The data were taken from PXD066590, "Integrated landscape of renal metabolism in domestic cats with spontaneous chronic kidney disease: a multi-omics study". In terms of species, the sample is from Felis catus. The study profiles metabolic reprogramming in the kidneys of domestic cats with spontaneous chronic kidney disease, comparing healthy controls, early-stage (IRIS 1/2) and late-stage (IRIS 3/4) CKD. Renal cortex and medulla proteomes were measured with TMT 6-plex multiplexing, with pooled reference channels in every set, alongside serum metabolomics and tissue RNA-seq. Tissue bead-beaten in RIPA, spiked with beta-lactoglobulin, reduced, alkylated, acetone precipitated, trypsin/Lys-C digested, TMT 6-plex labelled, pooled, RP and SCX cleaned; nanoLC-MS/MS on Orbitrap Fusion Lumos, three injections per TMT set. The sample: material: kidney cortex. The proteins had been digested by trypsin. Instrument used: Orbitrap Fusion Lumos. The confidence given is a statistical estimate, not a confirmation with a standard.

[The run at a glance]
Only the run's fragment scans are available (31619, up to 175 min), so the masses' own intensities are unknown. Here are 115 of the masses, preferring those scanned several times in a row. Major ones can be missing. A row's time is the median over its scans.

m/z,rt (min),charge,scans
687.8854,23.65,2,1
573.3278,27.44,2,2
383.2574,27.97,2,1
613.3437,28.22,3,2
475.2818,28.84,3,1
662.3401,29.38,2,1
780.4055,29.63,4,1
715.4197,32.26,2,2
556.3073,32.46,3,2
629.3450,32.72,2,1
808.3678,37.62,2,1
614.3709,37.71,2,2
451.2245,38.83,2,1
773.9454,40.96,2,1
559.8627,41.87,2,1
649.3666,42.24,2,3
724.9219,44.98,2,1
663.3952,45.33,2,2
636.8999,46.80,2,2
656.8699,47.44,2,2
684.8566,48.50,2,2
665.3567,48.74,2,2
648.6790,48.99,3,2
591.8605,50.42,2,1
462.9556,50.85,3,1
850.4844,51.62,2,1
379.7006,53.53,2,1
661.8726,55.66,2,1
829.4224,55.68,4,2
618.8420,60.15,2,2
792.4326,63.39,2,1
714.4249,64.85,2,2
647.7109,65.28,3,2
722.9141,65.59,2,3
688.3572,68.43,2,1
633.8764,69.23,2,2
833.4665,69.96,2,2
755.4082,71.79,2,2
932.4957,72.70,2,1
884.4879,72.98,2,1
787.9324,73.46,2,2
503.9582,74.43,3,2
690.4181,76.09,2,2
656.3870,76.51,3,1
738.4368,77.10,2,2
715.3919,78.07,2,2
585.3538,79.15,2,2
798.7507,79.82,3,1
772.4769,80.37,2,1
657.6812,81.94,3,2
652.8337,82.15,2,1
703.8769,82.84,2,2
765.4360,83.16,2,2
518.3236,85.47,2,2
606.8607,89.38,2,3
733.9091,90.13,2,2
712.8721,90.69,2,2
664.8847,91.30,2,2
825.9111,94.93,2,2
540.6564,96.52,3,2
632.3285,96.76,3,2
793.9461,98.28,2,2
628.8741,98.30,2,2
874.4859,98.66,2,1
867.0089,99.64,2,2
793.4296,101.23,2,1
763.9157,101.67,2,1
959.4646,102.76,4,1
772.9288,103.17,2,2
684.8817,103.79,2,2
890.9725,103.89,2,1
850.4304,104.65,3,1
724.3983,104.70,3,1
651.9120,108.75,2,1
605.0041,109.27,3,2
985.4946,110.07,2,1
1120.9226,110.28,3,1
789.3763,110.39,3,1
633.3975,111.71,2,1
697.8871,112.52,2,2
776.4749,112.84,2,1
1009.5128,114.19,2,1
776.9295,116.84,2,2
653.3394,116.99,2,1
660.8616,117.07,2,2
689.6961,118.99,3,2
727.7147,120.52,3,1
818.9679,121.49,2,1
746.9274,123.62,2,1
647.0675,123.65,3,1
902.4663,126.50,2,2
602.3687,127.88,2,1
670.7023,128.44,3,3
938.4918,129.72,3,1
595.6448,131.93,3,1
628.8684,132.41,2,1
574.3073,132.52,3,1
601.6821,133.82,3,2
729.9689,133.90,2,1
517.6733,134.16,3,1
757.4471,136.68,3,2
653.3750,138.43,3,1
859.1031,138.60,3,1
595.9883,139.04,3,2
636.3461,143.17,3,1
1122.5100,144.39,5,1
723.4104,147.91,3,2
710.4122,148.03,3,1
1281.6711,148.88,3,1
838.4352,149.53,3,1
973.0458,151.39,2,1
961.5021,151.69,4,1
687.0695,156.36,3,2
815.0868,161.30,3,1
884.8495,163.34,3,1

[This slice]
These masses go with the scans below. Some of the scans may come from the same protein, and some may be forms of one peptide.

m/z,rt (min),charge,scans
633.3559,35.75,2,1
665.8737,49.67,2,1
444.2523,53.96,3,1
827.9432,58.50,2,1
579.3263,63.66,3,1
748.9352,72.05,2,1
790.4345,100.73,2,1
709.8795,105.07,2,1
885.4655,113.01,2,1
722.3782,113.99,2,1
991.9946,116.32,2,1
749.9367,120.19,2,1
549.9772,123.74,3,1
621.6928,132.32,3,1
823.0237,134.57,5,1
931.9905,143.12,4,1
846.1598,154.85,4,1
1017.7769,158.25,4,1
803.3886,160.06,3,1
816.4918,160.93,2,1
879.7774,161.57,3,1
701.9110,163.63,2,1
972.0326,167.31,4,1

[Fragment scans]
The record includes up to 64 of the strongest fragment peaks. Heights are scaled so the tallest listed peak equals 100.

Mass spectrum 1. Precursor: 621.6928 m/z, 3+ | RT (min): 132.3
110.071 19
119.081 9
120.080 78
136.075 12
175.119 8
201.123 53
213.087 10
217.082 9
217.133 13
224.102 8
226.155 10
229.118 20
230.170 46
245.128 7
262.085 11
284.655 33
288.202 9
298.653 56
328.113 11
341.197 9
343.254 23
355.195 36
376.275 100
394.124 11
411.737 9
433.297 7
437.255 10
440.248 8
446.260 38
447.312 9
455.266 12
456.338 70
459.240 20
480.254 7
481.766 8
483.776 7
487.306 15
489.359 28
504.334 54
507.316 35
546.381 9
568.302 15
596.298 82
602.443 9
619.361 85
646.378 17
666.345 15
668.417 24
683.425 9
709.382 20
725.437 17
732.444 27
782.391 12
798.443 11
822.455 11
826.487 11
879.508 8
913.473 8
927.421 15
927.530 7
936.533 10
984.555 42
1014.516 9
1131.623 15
Leading candidate: (tmt)-LLPDGTTGFIN(deam)QK(tmt), very strong, 99%
Labelled peaks: y1 at 376.275; y3 at 619.361; imm. F at 120.080; b2 at 456.338; y2 at 504.334; internal IN(deam)-CO at 201.123; tag ion at 230.170; b8 at 984.555; y4 at 732.444; b4 at 668.417; b1 at 343.254; internal IN(deam) at 229.118; b5 at 725.437; b9 at 1131.623; y2-NH3 at 487.306; b6 at 826.487; y6 at 936.533; internal PD at 213.087; y5 at 879.508; b7 at 927.530

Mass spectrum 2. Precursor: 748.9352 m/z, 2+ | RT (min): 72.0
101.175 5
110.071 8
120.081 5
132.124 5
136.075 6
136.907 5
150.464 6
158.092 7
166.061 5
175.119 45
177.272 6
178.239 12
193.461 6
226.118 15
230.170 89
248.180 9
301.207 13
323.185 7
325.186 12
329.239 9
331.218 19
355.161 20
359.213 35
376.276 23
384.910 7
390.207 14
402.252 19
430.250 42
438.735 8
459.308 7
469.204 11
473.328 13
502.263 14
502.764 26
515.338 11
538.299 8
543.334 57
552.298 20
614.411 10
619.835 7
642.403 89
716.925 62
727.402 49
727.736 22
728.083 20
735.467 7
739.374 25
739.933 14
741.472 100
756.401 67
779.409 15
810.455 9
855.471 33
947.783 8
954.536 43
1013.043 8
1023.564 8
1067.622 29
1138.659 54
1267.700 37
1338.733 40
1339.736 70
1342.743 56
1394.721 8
Leading candidate: (tmt)-EALVVPQENIR, very strong, 99%
Labelled peaks: b5 at 741.472; tag ion at 230.170; b4 at 642.403; y6 at 756.401; b3 at 543.334; y10 at 1138.659; y1 at 175.119; y8 at 954.536; b2 at 430.250; b1 at 359.213; y7 at 855.471; y9 at 1067.622; y6-NH3 at 739.374; internal PQE at 355.161; a1 at 331.218; internal PQ at 226.118; precursor-H2O²⁺ at 739.933; internal VPQ at 325.186; internal PQEN at 469.204; a3 at 515.338; a4 at 614.411; y1-NH3 at 158.092

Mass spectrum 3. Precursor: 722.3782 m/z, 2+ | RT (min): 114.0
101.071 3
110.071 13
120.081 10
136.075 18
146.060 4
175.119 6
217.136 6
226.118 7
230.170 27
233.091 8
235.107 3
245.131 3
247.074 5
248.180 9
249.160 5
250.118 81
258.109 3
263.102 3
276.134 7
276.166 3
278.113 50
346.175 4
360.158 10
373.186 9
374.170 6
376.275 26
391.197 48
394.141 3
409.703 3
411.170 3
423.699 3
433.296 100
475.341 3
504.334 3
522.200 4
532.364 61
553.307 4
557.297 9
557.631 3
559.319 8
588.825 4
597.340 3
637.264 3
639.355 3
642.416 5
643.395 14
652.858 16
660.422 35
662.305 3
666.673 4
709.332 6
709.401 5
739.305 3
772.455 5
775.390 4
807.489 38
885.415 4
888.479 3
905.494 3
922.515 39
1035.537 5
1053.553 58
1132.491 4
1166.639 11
Leading candidate: NYIMDFQVGK(tmt), very strong, 99%
Labelled peaks: y2 at 433.296; a2 at 250.118; y3 at 532.364; y7 at 1053.553; b2 at 278.113; b3 at 391.197; y6 at 922.515; y5 at 807.489; y4 at 660.422; tag ion at 230.170; y1 at 376.275; imm. Y at 136.075; y4-NH3 at 643.395; y8 at 1166.639; internal IMD at 360.158; imm. F at 120.081; b3-H2O at 373.186; internal FQ at 276.134; internal IM-CO at 217.136; b3-NH3 at 374.170; y4-H2O at 642.416; y7-H2O at 1035.537; internal MD at 247.074; internal MDFQ at 522.200; internal MDF at 394.141; imm. Q at 101.071; internal IM at 245.131; internal DF-CO at 235.107; y6-NH3 at 905.494; internal DF at 263.102; b5 at 637.264

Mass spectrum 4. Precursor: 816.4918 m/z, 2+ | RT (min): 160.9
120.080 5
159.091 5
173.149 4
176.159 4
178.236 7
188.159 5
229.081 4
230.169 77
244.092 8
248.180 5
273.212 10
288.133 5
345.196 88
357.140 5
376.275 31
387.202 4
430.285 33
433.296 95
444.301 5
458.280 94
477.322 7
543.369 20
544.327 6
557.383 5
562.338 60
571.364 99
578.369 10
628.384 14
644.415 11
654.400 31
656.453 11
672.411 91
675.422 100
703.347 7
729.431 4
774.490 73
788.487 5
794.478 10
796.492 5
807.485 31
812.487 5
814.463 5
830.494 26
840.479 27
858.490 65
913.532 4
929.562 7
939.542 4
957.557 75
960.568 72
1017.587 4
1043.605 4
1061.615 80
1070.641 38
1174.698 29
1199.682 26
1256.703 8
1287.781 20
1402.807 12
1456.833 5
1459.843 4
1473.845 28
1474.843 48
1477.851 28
Leading candidate: (tmt)-DLLTWVLEGK(tmt), very strong, 99%
Labelled peaks: y4 at 675.422; b3 at 571.364; y2 at 433.296; b2 at 458.280; b4 at 672.411; b1 at 345.196; y7 at 1061.615; tag ion at 230.169; b6 at 957.557; y5 at 774.490; y6 at 960.568; b5 at 858.490; y3 at 562.338; b7 at 1070.641; a2 at 430.285; b4-H2O at 654.400; precursor-H2O²⁺ at 807.485; y1 at 376.275; y8 at 1174.698; b5-H2O at 840.479; b8 at 1199.682; a5 at 830.494; a3 at 543.369; y9 at 1287.781; a4 at 644.415; b9 at 1256.703; a6 at 929.562; y3-H2O at 544.327; internal TW at 288.133; imm. W at 159.091; internal TWV at 387.202; b6-H2O at 939.542; y7-H2O at 1043.605

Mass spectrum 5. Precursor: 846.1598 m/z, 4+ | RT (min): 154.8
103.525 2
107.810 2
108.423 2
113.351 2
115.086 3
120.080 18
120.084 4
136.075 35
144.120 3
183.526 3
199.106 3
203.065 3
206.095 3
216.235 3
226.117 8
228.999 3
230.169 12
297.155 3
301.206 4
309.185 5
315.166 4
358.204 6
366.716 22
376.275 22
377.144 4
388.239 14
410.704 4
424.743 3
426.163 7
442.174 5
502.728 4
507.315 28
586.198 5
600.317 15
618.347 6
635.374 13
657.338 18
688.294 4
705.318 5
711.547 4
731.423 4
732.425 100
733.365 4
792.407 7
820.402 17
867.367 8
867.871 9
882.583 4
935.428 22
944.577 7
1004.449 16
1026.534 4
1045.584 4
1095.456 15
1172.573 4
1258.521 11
Leading candidate: (tmt)-ASPDGYDC(cam)YFDNVGGEFSNIVIPQMK(tmt), very strong, 99%
Labelled peaks: y4 at 732.425; imm. Y at 136.075; y2 at 507.315; y1 at 376.275; y4²⁺ at 366.716; b7 at 935.428; imm. F at 120.080; b5 at 657.338; b6 at 820.402; b8 at 1095.456; b4 at 600.317; b2 at 388.239; y3 at 635.374; tag ion at 230.169; b9 at 1258.521; internal PQ at 226.117; internal YFD at 426.163; y6 at 944.577; a6 at 792.407; y3-NH3 at 618.347; y4-NH3²⁺ at 358.204; internal DC(cam)YF at 586.198; b1 at 301.206; internal FDN at 377.144; internal SNI at 315.166; internal SNI-H2O at 297.155

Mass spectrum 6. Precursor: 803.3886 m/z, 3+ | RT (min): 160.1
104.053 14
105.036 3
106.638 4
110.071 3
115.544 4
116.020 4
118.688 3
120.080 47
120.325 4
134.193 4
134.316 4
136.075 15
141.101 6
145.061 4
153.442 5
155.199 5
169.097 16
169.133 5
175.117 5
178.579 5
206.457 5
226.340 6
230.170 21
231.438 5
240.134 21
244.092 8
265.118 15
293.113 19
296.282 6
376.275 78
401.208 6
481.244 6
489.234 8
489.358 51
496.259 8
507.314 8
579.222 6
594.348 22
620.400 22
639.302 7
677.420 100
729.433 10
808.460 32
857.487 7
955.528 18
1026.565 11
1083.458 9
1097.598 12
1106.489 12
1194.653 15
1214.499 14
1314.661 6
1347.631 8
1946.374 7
Leading candidate: EYITEGFENMPAAFMGMLK(tmt), very strong, 99%
Labelled peaks: y4 at 677.420; y1 at 376.275; y2 at 489.358; imm. F at 120.080; y5 at 808.460; y3 at 620.400; tag ion at 230.170; internal PAA at 240.134; b2 at 293.113; y6 at 955.528; internal PA at 169.097; y9 at 1194.653; a2 at 265.118; imm. Y at 136.075; b10 at 1214.499; imm. M at 104.053; y8 at 1097.598; y7 at 1026.565; b9 at 1083.458; b4-H2O at 489.234; internal EN at 244.092; internal PA-CO at 141.101

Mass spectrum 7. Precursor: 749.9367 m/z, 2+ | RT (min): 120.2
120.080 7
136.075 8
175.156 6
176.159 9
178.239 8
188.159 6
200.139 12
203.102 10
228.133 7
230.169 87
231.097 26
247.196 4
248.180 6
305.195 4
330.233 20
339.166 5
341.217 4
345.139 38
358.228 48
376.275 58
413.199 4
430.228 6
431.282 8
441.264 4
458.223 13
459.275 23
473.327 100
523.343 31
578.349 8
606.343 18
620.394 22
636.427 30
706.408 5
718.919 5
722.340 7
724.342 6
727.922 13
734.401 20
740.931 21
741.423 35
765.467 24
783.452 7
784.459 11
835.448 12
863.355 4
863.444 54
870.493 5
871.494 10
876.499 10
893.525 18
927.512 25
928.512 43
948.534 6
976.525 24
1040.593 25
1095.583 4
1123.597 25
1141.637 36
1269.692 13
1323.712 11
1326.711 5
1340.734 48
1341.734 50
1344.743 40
Leading candidate: (tmt)-QTFQELFK(tmt), very strong, 99%
Labelled peaks: tag ion at 230.169; y1 at 376.275; b5 at 863.444; b1 at 358.228; y7 at 1141.637; precursor-NH3²⁺ at 741.423; y2 at 523.343; y3 at 636.427; y6 at 1040.593; b7 at 1123.597; y4 at 765.467; b6 at 976.525; b2 at 459.275; precursor-H2O²⁺ at 740.931; a1 at 330.233; b4 at 734.401; y5 at 893.525; b3 at 606.343; a5 at 835.448; y5-NH3 at 876.499; a2 at 431.282; a3 at 578.349; imm. F at 120.080; a6 at 948.534; a4 at 706.408; b2-H2O at 441.264

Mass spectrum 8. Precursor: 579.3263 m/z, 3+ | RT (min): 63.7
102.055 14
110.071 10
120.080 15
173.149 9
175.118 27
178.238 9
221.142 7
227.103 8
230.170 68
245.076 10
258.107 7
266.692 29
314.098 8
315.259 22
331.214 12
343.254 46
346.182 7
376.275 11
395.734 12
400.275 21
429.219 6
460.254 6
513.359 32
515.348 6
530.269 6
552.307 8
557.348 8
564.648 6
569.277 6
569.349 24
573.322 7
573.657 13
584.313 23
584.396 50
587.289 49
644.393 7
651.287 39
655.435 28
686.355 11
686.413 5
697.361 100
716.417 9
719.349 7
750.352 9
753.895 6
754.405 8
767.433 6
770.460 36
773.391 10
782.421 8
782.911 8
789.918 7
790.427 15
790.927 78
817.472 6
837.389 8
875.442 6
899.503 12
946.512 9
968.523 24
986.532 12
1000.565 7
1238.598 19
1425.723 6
Leading candidate: (tmt)-LPEFTEEEK(tmt)R, very strong, 99%
Labelled peaks: y9²⁺ at 697.361; tag ion at 230.170; b1 at 343.254; y2²⁺ at 266.692; y1 at 175.118; b3 at 569.349; y7²⁺ at 584.313; a1 at 315.259; imm. F at 120.080; imm. E at 102.055; precursor-H2O³⁺ isotope at 573.657; y4²⁺ at 395.734; y3²⁺ at 331.214; b4 at 716.417; b6 at 946.512; precursor-H2O³⁺ at 573.322; y3-NH3 at 644.393; y2-NH3 at 515.348; y5²⁺ at 460.254; b5 at 817.472

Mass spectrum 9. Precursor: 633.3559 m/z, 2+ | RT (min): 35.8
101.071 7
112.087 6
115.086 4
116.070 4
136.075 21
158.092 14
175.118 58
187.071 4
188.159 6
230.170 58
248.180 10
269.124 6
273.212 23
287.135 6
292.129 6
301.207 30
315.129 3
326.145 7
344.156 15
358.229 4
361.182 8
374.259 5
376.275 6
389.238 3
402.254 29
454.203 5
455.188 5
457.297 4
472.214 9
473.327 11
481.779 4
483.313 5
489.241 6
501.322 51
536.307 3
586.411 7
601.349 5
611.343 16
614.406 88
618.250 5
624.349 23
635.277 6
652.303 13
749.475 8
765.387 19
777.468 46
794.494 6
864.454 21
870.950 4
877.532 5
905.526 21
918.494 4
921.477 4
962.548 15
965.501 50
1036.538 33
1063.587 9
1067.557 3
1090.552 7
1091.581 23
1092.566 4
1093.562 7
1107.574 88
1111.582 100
Leading candidate: (tmt)-ATVLYQGER, very strong, 99%
Labelled peaks: b4 at 614.406; y1 at 175.118; tag ion at 230.170; b3 at 501.322; y8 at 965.501; b5 at 777.468; b1 at 301.207; b2 at 402.254; precursor-H2O²⁺ at 624.349; b8 at 1091.581; a1 at 273.212; b6 at 905.526; imm. Y at 136.075; y7 at 864.454; y6 at 765.387; b7 at 962.548; y3-NH3 at 344.156; y1-NH3 at 158.092; y5 at 652.303; a3 at 473.327; y4-NH3 at 472.214; y3 at 361.182; a5 at 749.475; a4 at 586.411; imm. Q at 101.071; y5-NH3 at 635.277; y4 at 489.241; imm. R-NH3 at 112.087; internal YQ at 292.129; y2-NH3 at 287.135; a6 at 877.532; b3-H2O at 483.313; a2 at 374.259; internal GE at 187.071; internal QGE at 315.129

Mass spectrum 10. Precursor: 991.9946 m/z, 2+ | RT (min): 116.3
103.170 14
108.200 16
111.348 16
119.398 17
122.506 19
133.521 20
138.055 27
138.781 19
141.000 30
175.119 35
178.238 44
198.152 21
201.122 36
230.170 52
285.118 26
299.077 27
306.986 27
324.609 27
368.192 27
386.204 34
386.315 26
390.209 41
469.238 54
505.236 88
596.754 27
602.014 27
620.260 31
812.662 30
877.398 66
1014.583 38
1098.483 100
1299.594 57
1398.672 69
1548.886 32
Leading candidate: none found

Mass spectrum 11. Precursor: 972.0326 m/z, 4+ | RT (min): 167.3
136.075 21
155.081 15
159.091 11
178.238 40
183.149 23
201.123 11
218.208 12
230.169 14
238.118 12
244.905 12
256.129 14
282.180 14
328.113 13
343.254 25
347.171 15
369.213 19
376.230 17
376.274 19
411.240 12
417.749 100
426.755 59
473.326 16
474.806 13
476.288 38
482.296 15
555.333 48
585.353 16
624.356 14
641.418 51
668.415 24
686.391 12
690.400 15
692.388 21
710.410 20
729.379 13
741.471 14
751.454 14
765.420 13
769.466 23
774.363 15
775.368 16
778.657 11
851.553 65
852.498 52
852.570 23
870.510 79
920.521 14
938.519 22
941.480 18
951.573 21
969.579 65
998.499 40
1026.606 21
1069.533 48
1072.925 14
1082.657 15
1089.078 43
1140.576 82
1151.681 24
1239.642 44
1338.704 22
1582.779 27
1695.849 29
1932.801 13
Leading candidate: (tmt)-LPDLTTVISVDDPLPGTLLLDEVVAAGSTEQHLAR, very strong, 99%
Labelled peaks: y11 at 1140.576; b6 at 870.510; b7 at 969.579; b6-H2O at 852.498; y10 at 1069.533; b3 at 555.333; y12 at 1239.642; y21²⁺ at 1089.078; y9 at 998.499; y16 at 1695.849; y15 at 1582.779; b1 at 343.254; b4 at 668.415; b9-H2O at 1151.681; b5 at 769.466; y13 at 1338.704; b7-H2O at 951.573; internal LPGT at 369.213; y8 at 941.480; internal PG at 155.081; b8 at 1082.657; internal PGTLL at 482.296; b5-H2O at 751.454; tag ion at 230.169; internal PGT at 256.129; y5 at 624.356; a5 at 741.471; internal DDP at 328.113; internal PGT-H2O at 238.118; internal TV at 201.123

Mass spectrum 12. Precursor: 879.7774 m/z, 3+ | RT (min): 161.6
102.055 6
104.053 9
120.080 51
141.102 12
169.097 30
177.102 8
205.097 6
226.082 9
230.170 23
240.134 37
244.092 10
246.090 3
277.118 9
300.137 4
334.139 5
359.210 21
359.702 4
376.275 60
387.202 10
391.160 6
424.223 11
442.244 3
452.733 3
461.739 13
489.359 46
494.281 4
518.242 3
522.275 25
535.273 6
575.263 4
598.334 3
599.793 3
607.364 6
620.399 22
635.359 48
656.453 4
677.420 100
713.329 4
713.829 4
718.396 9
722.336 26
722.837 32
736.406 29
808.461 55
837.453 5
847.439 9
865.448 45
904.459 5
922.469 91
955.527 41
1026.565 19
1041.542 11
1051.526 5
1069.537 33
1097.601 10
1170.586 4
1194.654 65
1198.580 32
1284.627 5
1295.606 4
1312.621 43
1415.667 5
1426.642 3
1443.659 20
Against scan 6, the neutral mass is about 229.17 Da heavier. The peaks in common include that scan's y2, y3, y4, y5, y6, y7, y8 and y9. Moved by the same mass: scan 6's b2 to 522.275, b9 to 1312.621, b10 to 1443.659.
Leading candidate: (tmt)-EYITEGFENMPAAFMGMLK(tmt), very strong, 99%
Labelled peaks: y4 at 677.420; b6 at 922.469; y9 at 1194.654; y1 at 376.275; y5 at 808.461; imm. F at 120.080; b3 at 635.359; y2 at 489.359; b5 at 865.448; b9 at 1312.621; y6 at 955.527; internal PAA at 240.134; b7 at 1069.537; b8 at 1198.580; internal PA at 169.097; b4 at 736.406; b2 at 522.275; tag ion at 230.170; y3 at 620.399; b1 at 359.210; b10 at 1443.659; y7 at 1026.565; internal PA-CO at 141.102; a7 at 1041.542; internal PAAF at 387.202; y8 at 1097.601; internal EN at 244.092; internal EN-H2O at 226.082; imm. M at 104.053; b4-H2O at 718.396; internal FE at 277.118; b5-H2O at 847.439; internal GF-CO at 177.102; a3 at 607.364; internal GF at 205.097; internal FEN at 391.160; imm. E at 102.055; internal EGF at 334.139; b6-H2O at 904.459; a5 at 837.453; b7-H2O at 1051.526; a9 at 1284.627; a10 at 1415.667; a2 at 494.281; internal MPA at 300.137; a8 at 1170.586; internal PAAFMG at 575.263; b9-NH3 at 1295.606; internal NM at 246.090; internal PAAFM at 518.242; b10-NH3 at 1426.642

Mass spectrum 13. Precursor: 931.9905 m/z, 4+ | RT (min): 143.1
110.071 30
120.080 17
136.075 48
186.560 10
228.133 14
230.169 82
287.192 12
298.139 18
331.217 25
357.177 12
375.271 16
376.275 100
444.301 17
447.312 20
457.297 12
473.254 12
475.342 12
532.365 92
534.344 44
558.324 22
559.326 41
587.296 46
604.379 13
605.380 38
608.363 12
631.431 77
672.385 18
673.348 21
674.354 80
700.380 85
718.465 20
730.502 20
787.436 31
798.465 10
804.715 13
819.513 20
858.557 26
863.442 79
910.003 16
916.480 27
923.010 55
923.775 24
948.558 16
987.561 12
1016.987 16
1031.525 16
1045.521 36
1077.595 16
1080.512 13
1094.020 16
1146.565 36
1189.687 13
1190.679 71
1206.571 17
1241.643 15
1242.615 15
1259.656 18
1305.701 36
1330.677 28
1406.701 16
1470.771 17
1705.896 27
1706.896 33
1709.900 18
Leading candidate: (tmt)-GGENIYPAELEDFFHTHPQVQEVQVVGVK(tmt), very strong, 99%
Labelled peaks: y1 at 376.275; y3 at 532.365; b5 at 700.380; tag ion at 230.169; b6 at 863.442; y4 at 631.431; imm. Y at 136.075; b4 at 587.296; y13³⁺ at 559.326; imm. H at 110.071; y6 at 858.557; y5 at 730.502; internal PAE at 298.139; a5 at 672.385; imm. F at 120.080; b19²⁺ at 1206.571; b17²⁺ at 1094.020; b8 at 1031.525; internal NI at 228.133; b19³⁺ at 804.715; b3 at 473.254; internal ENI at 357.177; y2 at 475.342; b1 at 287.192

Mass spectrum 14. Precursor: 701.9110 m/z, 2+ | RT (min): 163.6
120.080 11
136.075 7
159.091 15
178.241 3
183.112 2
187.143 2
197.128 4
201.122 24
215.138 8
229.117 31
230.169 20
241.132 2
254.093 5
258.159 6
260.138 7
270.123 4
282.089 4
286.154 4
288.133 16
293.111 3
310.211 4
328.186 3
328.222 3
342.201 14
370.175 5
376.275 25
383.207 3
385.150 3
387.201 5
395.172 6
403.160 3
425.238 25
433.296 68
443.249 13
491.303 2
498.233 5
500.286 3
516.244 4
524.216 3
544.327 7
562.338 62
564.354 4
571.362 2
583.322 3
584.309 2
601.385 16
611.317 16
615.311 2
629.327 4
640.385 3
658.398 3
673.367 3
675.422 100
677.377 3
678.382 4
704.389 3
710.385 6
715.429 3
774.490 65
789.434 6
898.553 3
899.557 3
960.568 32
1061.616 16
Against scan 4, this peptide measures about 229.16 Da lighter. Recurring here: scan 4's y1, y2, y3, y4, y5, y6 and y7. Shifted by that mass: scan 4's b2 to 229.117, b3 to 342.201, b4 to 443.249, b5 to 629.327.
Leading candidate: DLLTWVLEGK(tmt), very strong, 99%
Labelled peaks: y4 at 675.422; y2 at 433.296; y5 at 774.490; y3 at 562.338; y6 at 960.568; b2 at 229.117; y1 at 376.275; b4-H2O at 425.238; a2 at 201.122; tag ion at 230.169; b5-H2O at 611.317; internal TW at 288.133; y7 at 1061.616; imm. W at 159.091; b3 at 342.201; b4 at 443.249; internal LT at 215.138; internal TW-CO at 260.138; y3-H2O at 544.327; b6-H2O at 710.385; internal WV-CO at 258.159; internal TWV at 387.201; internal LT-H2O at 197.128; internal WV at 286.154; b5 at 629.327; internal TW-H2O at 270.123; internal LLT-H2O at 310.211; y4-NH3 at 658.398; internal LLT at 328.222; internal LTWV at 500.286; internal LT-CO at 187.143

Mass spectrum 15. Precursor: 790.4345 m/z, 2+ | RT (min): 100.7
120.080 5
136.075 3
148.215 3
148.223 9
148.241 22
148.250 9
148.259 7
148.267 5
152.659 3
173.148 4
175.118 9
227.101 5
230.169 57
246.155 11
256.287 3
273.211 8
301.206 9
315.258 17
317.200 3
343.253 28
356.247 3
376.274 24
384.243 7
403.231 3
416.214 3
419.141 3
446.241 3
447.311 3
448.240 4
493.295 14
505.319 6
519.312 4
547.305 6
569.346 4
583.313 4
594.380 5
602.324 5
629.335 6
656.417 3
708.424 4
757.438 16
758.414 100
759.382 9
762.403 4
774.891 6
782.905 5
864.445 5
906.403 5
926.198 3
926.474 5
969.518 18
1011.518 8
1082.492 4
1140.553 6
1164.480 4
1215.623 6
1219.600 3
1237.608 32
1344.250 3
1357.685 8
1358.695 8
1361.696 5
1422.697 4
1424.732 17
Leading candidate: (tmt)-LPEFTEEEK(tmt), very strong, 99%
Labelled peaks: tag ion at 230.169; y8 at 1237.608; b1 at 343.253; y1 at 376.274; a1 at 315.258; y6 at 1011.518; y7 at 1140.553; y2 at 505.319; y5 at 864.445; imm. F at 120.080; b3 at 569.346; y8-H2O at 1219.600

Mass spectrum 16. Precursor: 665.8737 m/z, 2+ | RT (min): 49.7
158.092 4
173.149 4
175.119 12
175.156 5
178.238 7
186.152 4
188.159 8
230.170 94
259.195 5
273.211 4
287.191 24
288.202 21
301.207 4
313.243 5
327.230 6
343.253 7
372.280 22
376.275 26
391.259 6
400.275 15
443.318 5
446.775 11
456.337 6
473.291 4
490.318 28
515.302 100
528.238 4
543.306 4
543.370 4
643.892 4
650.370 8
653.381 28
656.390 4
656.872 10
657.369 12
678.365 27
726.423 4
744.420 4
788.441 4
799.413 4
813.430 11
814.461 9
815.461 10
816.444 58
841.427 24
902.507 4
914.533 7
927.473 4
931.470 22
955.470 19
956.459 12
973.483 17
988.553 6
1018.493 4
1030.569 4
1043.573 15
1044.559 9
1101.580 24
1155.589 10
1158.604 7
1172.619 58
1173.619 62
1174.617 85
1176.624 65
Leading candidate: (tmt)-GIDYYNK(tmt), very strong, 99%
Labelled peaks: b3 at 515.302; tag ion at 230.170; y4 at 816.444; y3 at 653.381; y2 at 490.318; b4 at 678.365; y1 at 376.275; b5 at 841.427; b1 at 287.191; y5 at 931.470; a2 at 372.280; b6 at 955.470; b2 at 400.275; precursor-H2O²⁺ isotope at 657.369; a5 at 813.430; precursor-H2O²⁺ at 656.872; y6 at 1044.559; a4 at 650.370; a1 at 259.195; a6 at 927.473; y4-NH3 at 799.413; y2-NH3 at 473.291

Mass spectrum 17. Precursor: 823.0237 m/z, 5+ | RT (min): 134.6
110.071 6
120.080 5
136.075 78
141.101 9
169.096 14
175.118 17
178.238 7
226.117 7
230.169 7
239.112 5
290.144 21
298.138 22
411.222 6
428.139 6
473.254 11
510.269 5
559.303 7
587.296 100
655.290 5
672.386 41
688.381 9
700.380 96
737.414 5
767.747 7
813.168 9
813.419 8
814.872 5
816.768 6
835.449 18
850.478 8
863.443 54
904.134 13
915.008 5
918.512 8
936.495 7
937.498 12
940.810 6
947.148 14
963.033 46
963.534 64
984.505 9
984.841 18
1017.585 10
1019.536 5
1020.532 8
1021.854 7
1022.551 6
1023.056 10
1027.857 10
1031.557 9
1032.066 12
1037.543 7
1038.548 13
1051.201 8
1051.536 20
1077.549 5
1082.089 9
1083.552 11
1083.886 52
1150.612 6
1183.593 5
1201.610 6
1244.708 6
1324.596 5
Compared with scan 13, this peptide measures about 386.15 Da heavier. Shared peaks include that scan's b3, b4, b5 and b6. Moved by the same mass: that scan's y3 to 918.512 (y6 here), y4 to 1017.585 (y7 here), y6 to 1244.708 (y9 here).
Leading candidate: (tmt)-GGENIYPAELEDFFHTHPQVQEVQVVGVK(tmt)DDR, very strong, 99%
Labelled peaks: b4 at 587.296; b5 at 700.380; imm. Y at 136.075; y15²⁺ isotope at 963.534; b6 at 863.443; y15²⁺ at 963.033; a5 at 672.386; internal PAE at 298.138; y2 at 290.144; y25³⁺ isotope at 1051.536; y23³⁺ isotope at 984.841; a6 at 835.449; y1 at 175.118; internal PA at 169.096; y16²⁺ isotope at 1032.066; b3 at 473.254; y26³⁺ at 1083.552; y16-NH3²⁺ at 1023.056; y7 at 1017.585; y17²⁺ at 1082.089; internal PA-CO at 141.101; y23³⁺ at 984.505; y16²⁺ at 1031.557; y25³⁺ at 1051.201; y13²⁺ at 850.478; y6 at 918.512; a4 at 559.303; tag ion at 230.169; internal PQ at 226.117; internal PAEL at 411.222; y9 at 1244.708; y18²⁺ at 1150.612; imm. H at 110.071; y16-H2O²⁺ at 1022.551; internal PAELED at 655.290; imm. F at 120.080; internal HT at 239.112

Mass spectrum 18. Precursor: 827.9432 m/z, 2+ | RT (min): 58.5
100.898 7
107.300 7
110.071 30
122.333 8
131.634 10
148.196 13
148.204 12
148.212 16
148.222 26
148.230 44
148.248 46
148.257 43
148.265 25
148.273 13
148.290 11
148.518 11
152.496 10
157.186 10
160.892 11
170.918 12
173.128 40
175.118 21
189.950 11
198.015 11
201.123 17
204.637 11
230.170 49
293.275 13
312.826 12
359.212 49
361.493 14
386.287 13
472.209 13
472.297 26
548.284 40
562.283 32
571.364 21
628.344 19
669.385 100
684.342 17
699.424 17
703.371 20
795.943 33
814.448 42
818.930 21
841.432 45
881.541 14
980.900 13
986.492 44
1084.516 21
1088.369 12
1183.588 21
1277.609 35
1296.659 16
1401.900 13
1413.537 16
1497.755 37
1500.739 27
Leading candidate: (tmt)-EIVQDGDHMIIR, very strong, 99%
Labelled peaks: y5 at 669.385; b1 at 359.212; tag ion at 230.170; y7 at 841.432; b7 at 986.492; b5 at 814.448; b8²⁺ at 562.283; imm. H at 110.071; b2 at 472.297; y1 at 175.118; y9 at 1084.516; precursor-H2O²⁺ at 818.930; b3 at 571.364; y10 at 1183.588; b4 at 699.424; b10²⁺ at 684.342; y11 at 1296.659

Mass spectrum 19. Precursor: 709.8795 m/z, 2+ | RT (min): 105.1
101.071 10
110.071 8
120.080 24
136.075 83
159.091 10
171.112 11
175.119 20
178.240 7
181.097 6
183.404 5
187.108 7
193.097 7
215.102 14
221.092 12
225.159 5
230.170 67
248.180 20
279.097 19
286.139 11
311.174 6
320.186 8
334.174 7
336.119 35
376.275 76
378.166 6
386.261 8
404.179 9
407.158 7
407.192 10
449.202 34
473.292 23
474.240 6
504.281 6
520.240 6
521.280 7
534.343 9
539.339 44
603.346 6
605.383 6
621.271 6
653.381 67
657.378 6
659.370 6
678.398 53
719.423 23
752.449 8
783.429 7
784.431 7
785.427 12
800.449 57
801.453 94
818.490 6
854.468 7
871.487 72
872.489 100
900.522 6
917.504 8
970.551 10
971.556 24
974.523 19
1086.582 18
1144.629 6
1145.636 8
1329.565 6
Leading candidate: LGYDVAFNYK(tmt), very strong, 99%
Labelled peaks: imm. Y at 136.075; y1 at 376.275; y5 at 871.487; y3 at 653.381; tag ion at 230.170; y4 at 800.449; y2 at 539.339; internal GYD at 336.119; b4 at 449.202; imm. F at 120.080; b2 at 171.112; internal DVA at 286.139; y6 at 970.551; b3 at 334.174; y4-NH3 isotope at 784.431; y4-NH3 at 783.429; internal YDV at 378.166

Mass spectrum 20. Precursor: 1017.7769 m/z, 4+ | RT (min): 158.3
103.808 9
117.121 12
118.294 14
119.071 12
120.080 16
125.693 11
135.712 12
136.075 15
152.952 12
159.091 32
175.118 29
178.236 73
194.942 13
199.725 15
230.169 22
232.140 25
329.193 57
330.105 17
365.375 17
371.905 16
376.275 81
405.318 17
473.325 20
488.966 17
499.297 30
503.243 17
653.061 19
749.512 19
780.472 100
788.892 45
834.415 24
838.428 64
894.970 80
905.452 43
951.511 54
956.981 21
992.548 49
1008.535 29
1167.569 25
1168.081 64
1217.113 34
Leading candidate: no peptide assigned

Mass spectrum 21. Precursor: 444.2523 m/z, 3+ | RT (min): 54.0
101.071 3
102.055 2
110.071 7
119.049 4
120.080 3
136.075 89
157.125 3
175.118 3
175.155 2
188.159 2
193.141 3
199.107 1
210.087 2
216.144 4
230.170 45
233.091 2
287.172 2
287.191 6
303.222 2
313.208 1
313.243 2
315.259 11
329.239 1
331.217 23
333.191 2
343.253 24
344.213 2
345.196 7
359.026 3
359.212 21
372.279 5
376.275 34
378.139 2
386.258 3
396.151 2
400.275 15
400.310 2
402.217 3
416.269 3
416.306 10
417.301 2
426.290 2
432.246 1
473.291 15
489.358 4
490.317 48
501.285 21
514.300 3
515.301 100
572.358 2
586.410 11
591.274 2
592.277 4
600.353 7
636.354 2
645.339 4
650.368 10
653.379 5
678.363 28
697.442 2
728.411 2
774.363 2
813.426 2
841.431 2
Same neutral mass as scan 16, at another charge, but 4 min later. Recurring here: that scan's b1, b2, b3, b4, b5, y1, y2 and y3.
Leading candidate: (tmt)-GIDYYNK(tmt), very strong, 98%
Labelled peaks: b3 at 515.301; imm. Y at 136.075; y2 at 490.317; tag ion at 230.170; y1 at 376.275; b4 at 678.363; y2-NH3 at 473.291; b2 at 400.275; a4 at 650.368; b1 at 287.191; y3 at 653.379; a2 at 372.279; b5 at 841.431; y3-NH3 at 636.354

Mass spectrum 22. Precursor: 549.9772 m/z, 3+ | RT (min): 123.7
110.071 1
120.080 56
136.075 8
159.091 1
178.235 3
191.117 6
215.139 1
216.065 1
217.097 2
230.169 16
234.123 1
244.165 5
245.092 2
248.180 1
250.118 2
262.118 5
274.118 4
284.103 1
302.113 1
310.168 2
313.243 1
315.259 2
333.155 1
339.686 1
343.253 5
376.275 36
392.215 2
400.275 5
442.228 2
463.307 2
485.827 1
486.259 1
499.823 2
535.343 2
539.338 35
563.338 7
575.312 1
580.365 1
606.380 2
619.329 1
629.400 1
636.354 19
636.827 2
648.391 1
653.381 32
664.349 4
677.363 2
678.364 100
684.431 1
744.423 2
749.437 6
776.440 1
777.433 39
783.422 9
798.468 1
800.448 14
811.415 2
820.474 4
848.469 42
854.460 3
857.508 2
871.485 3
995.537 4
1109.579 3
Against scan 19, the neutral mass is about 229.17 Da heavier. The peaks in common include that scan's y1, y2, y3, y4 and y5. Shifted by that mass: scan 19's b2 to 400.275, b3 to 563.338, b4 to 678.364.
Leading candidate: (tmt)-LGYDVAFNYK(tmt), very strong, 99%
Labelled peaks: b4 at 678.364; imm. F at 120.080; b6 at 848.469; b5 at 777.433; y1 at 376.275; y2 at 539.338; y3 at 653.381; y3-NH3 at 636.354; tag ion at 230.169; y4 at 800.448; y4-NH3 at 783.422; imm. Y at 136.075; b3 at 563.338; a5 at 749.437; b2 at 400.275; internal FN at 262.118; b1 at 343.253; a6 at 820.474; b7 at 995.537; y5-NH3 at 854.460; y5 at 871.485; b8 at 1109.579; a3 at 535.343; y4-NH3²⁺ at 392.215; a1 at 315.259; internal AFN at 333.155; internal FN-CO at 234.123

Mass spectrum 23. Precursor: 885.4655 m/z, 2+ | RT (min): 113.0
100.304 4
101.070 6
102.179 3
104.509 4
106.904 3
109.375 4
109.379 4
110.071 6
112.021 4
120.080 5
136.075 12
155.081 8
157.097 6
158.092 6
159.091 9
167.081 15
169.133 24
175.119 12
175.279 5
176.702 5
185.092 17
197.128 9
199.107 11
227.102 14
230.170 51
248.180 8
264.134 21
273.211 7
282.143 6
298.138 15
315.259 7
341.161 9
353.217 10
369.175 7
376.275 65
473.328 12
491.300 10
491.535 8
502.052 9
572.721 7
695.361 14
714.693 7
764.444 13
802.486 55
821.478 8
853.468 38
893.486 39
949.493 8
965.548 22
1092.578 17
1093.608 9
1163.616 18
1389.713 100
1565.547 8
Leading candidate: unassigned

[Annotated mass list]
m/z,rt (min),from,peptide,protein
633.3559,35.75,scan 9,(tmt)-ATVLYQGER,APOH
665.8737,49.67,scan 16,(tmt)-GIDYYNK(tmt),GBA3
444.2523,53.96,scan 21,(tmt)-GIDYYNK(tmt),GBA3
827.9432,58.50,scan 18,(tmt)-EIVQDGDHMIIR,RBP1
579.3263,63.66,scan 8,(tmt)-LPEFTEEEK(tmt)R,GBA3
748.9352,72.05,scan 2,(tmt)-EALVVPQENIR,ACSF2
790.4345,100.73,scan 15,(tmt)-LPEFTEEEK(tmt),GBA3
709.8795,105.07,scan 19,LGYDVAFNYK(tmt),PTGR1
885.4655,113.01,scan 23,not assigned,-
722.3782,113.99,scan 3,NYIMDFQVGK(tmt),RBP1
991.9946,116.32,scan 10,not assigned,-
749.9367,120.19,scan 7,(tmt)-QTFQELFK(tmt),GBA3
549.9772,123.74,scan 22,(tmt)-LGYDVAFNYK(tmt),PTGR1
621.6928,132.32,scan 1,(tmt)-LLPDGTTGFIN(deam)QK(tmt),GBA3
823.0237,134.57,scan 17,(tmt)-GGENIYPAELEDFFHTHPQVQEVQVVGVK(tmt)DDR,ACSF2
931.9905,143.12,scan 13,(tmt)-GGENIYPAELEDFFHTHPQVQEVQVVGVK(tmt),ACSF2
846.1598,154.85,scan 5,(tmt)-ASPDGYDC(cam)YFDNVGGEFSNIVIPQMK(tmt),PTGR1
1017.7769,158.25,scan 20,not assigned,-
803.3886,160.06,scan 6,EYITEGFENMPAAFMGMLK(tmt),PTGR1
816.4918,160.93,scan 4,(tmt)-DLLTWVLEGK(tmt),PTGR1
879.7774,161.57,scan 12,(tmt)-EYITEGFENMPAAFMGMLK(tmt),PTGR1
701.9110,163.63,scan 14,DLLTWVLEGK(tmt),PTGR1
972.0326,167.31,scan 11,(tmt)-LPDLTTVISVDDPLPGTLLLDEVVAAGSTEQHLAR,ACSF2

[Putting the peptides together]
- Scans 1, 7, 8, 15, 16 and 21: 5 peptides of Glucosylceramidase beta 3 (gene/pseudogene) (GBA3, A0ABI7ZGT9). These scans cover residues 83-102, 286-295 and 395-402 of its 469 residues.
- Scans 2, 11, 13 and 17: 4 peptides of Medium-chain acyl-CoA ligase ACSF2, mitochondrial (ACSF2, A0ABI8ACU1). These scans cover residues 89-99, 210-244 and 516-547 of its 615 residues.
- Scans 3 and 18: 2 peptides of Cytosolic fatty-acid binding proteins domain-containing protein (RBP1, A0ABI7XRT8). These scans cover residues 42-53 and 60-69 of its 135 residues.
- Scans 4, 5, 6, 12, 14, 19 and 22: 4 peptides of Prostaglandin reductase 1 (PTGR1, A0ABI7WHF4). These scans cover residues 192-201, 213-238, 293-302 and 307-325 of its 336 residues.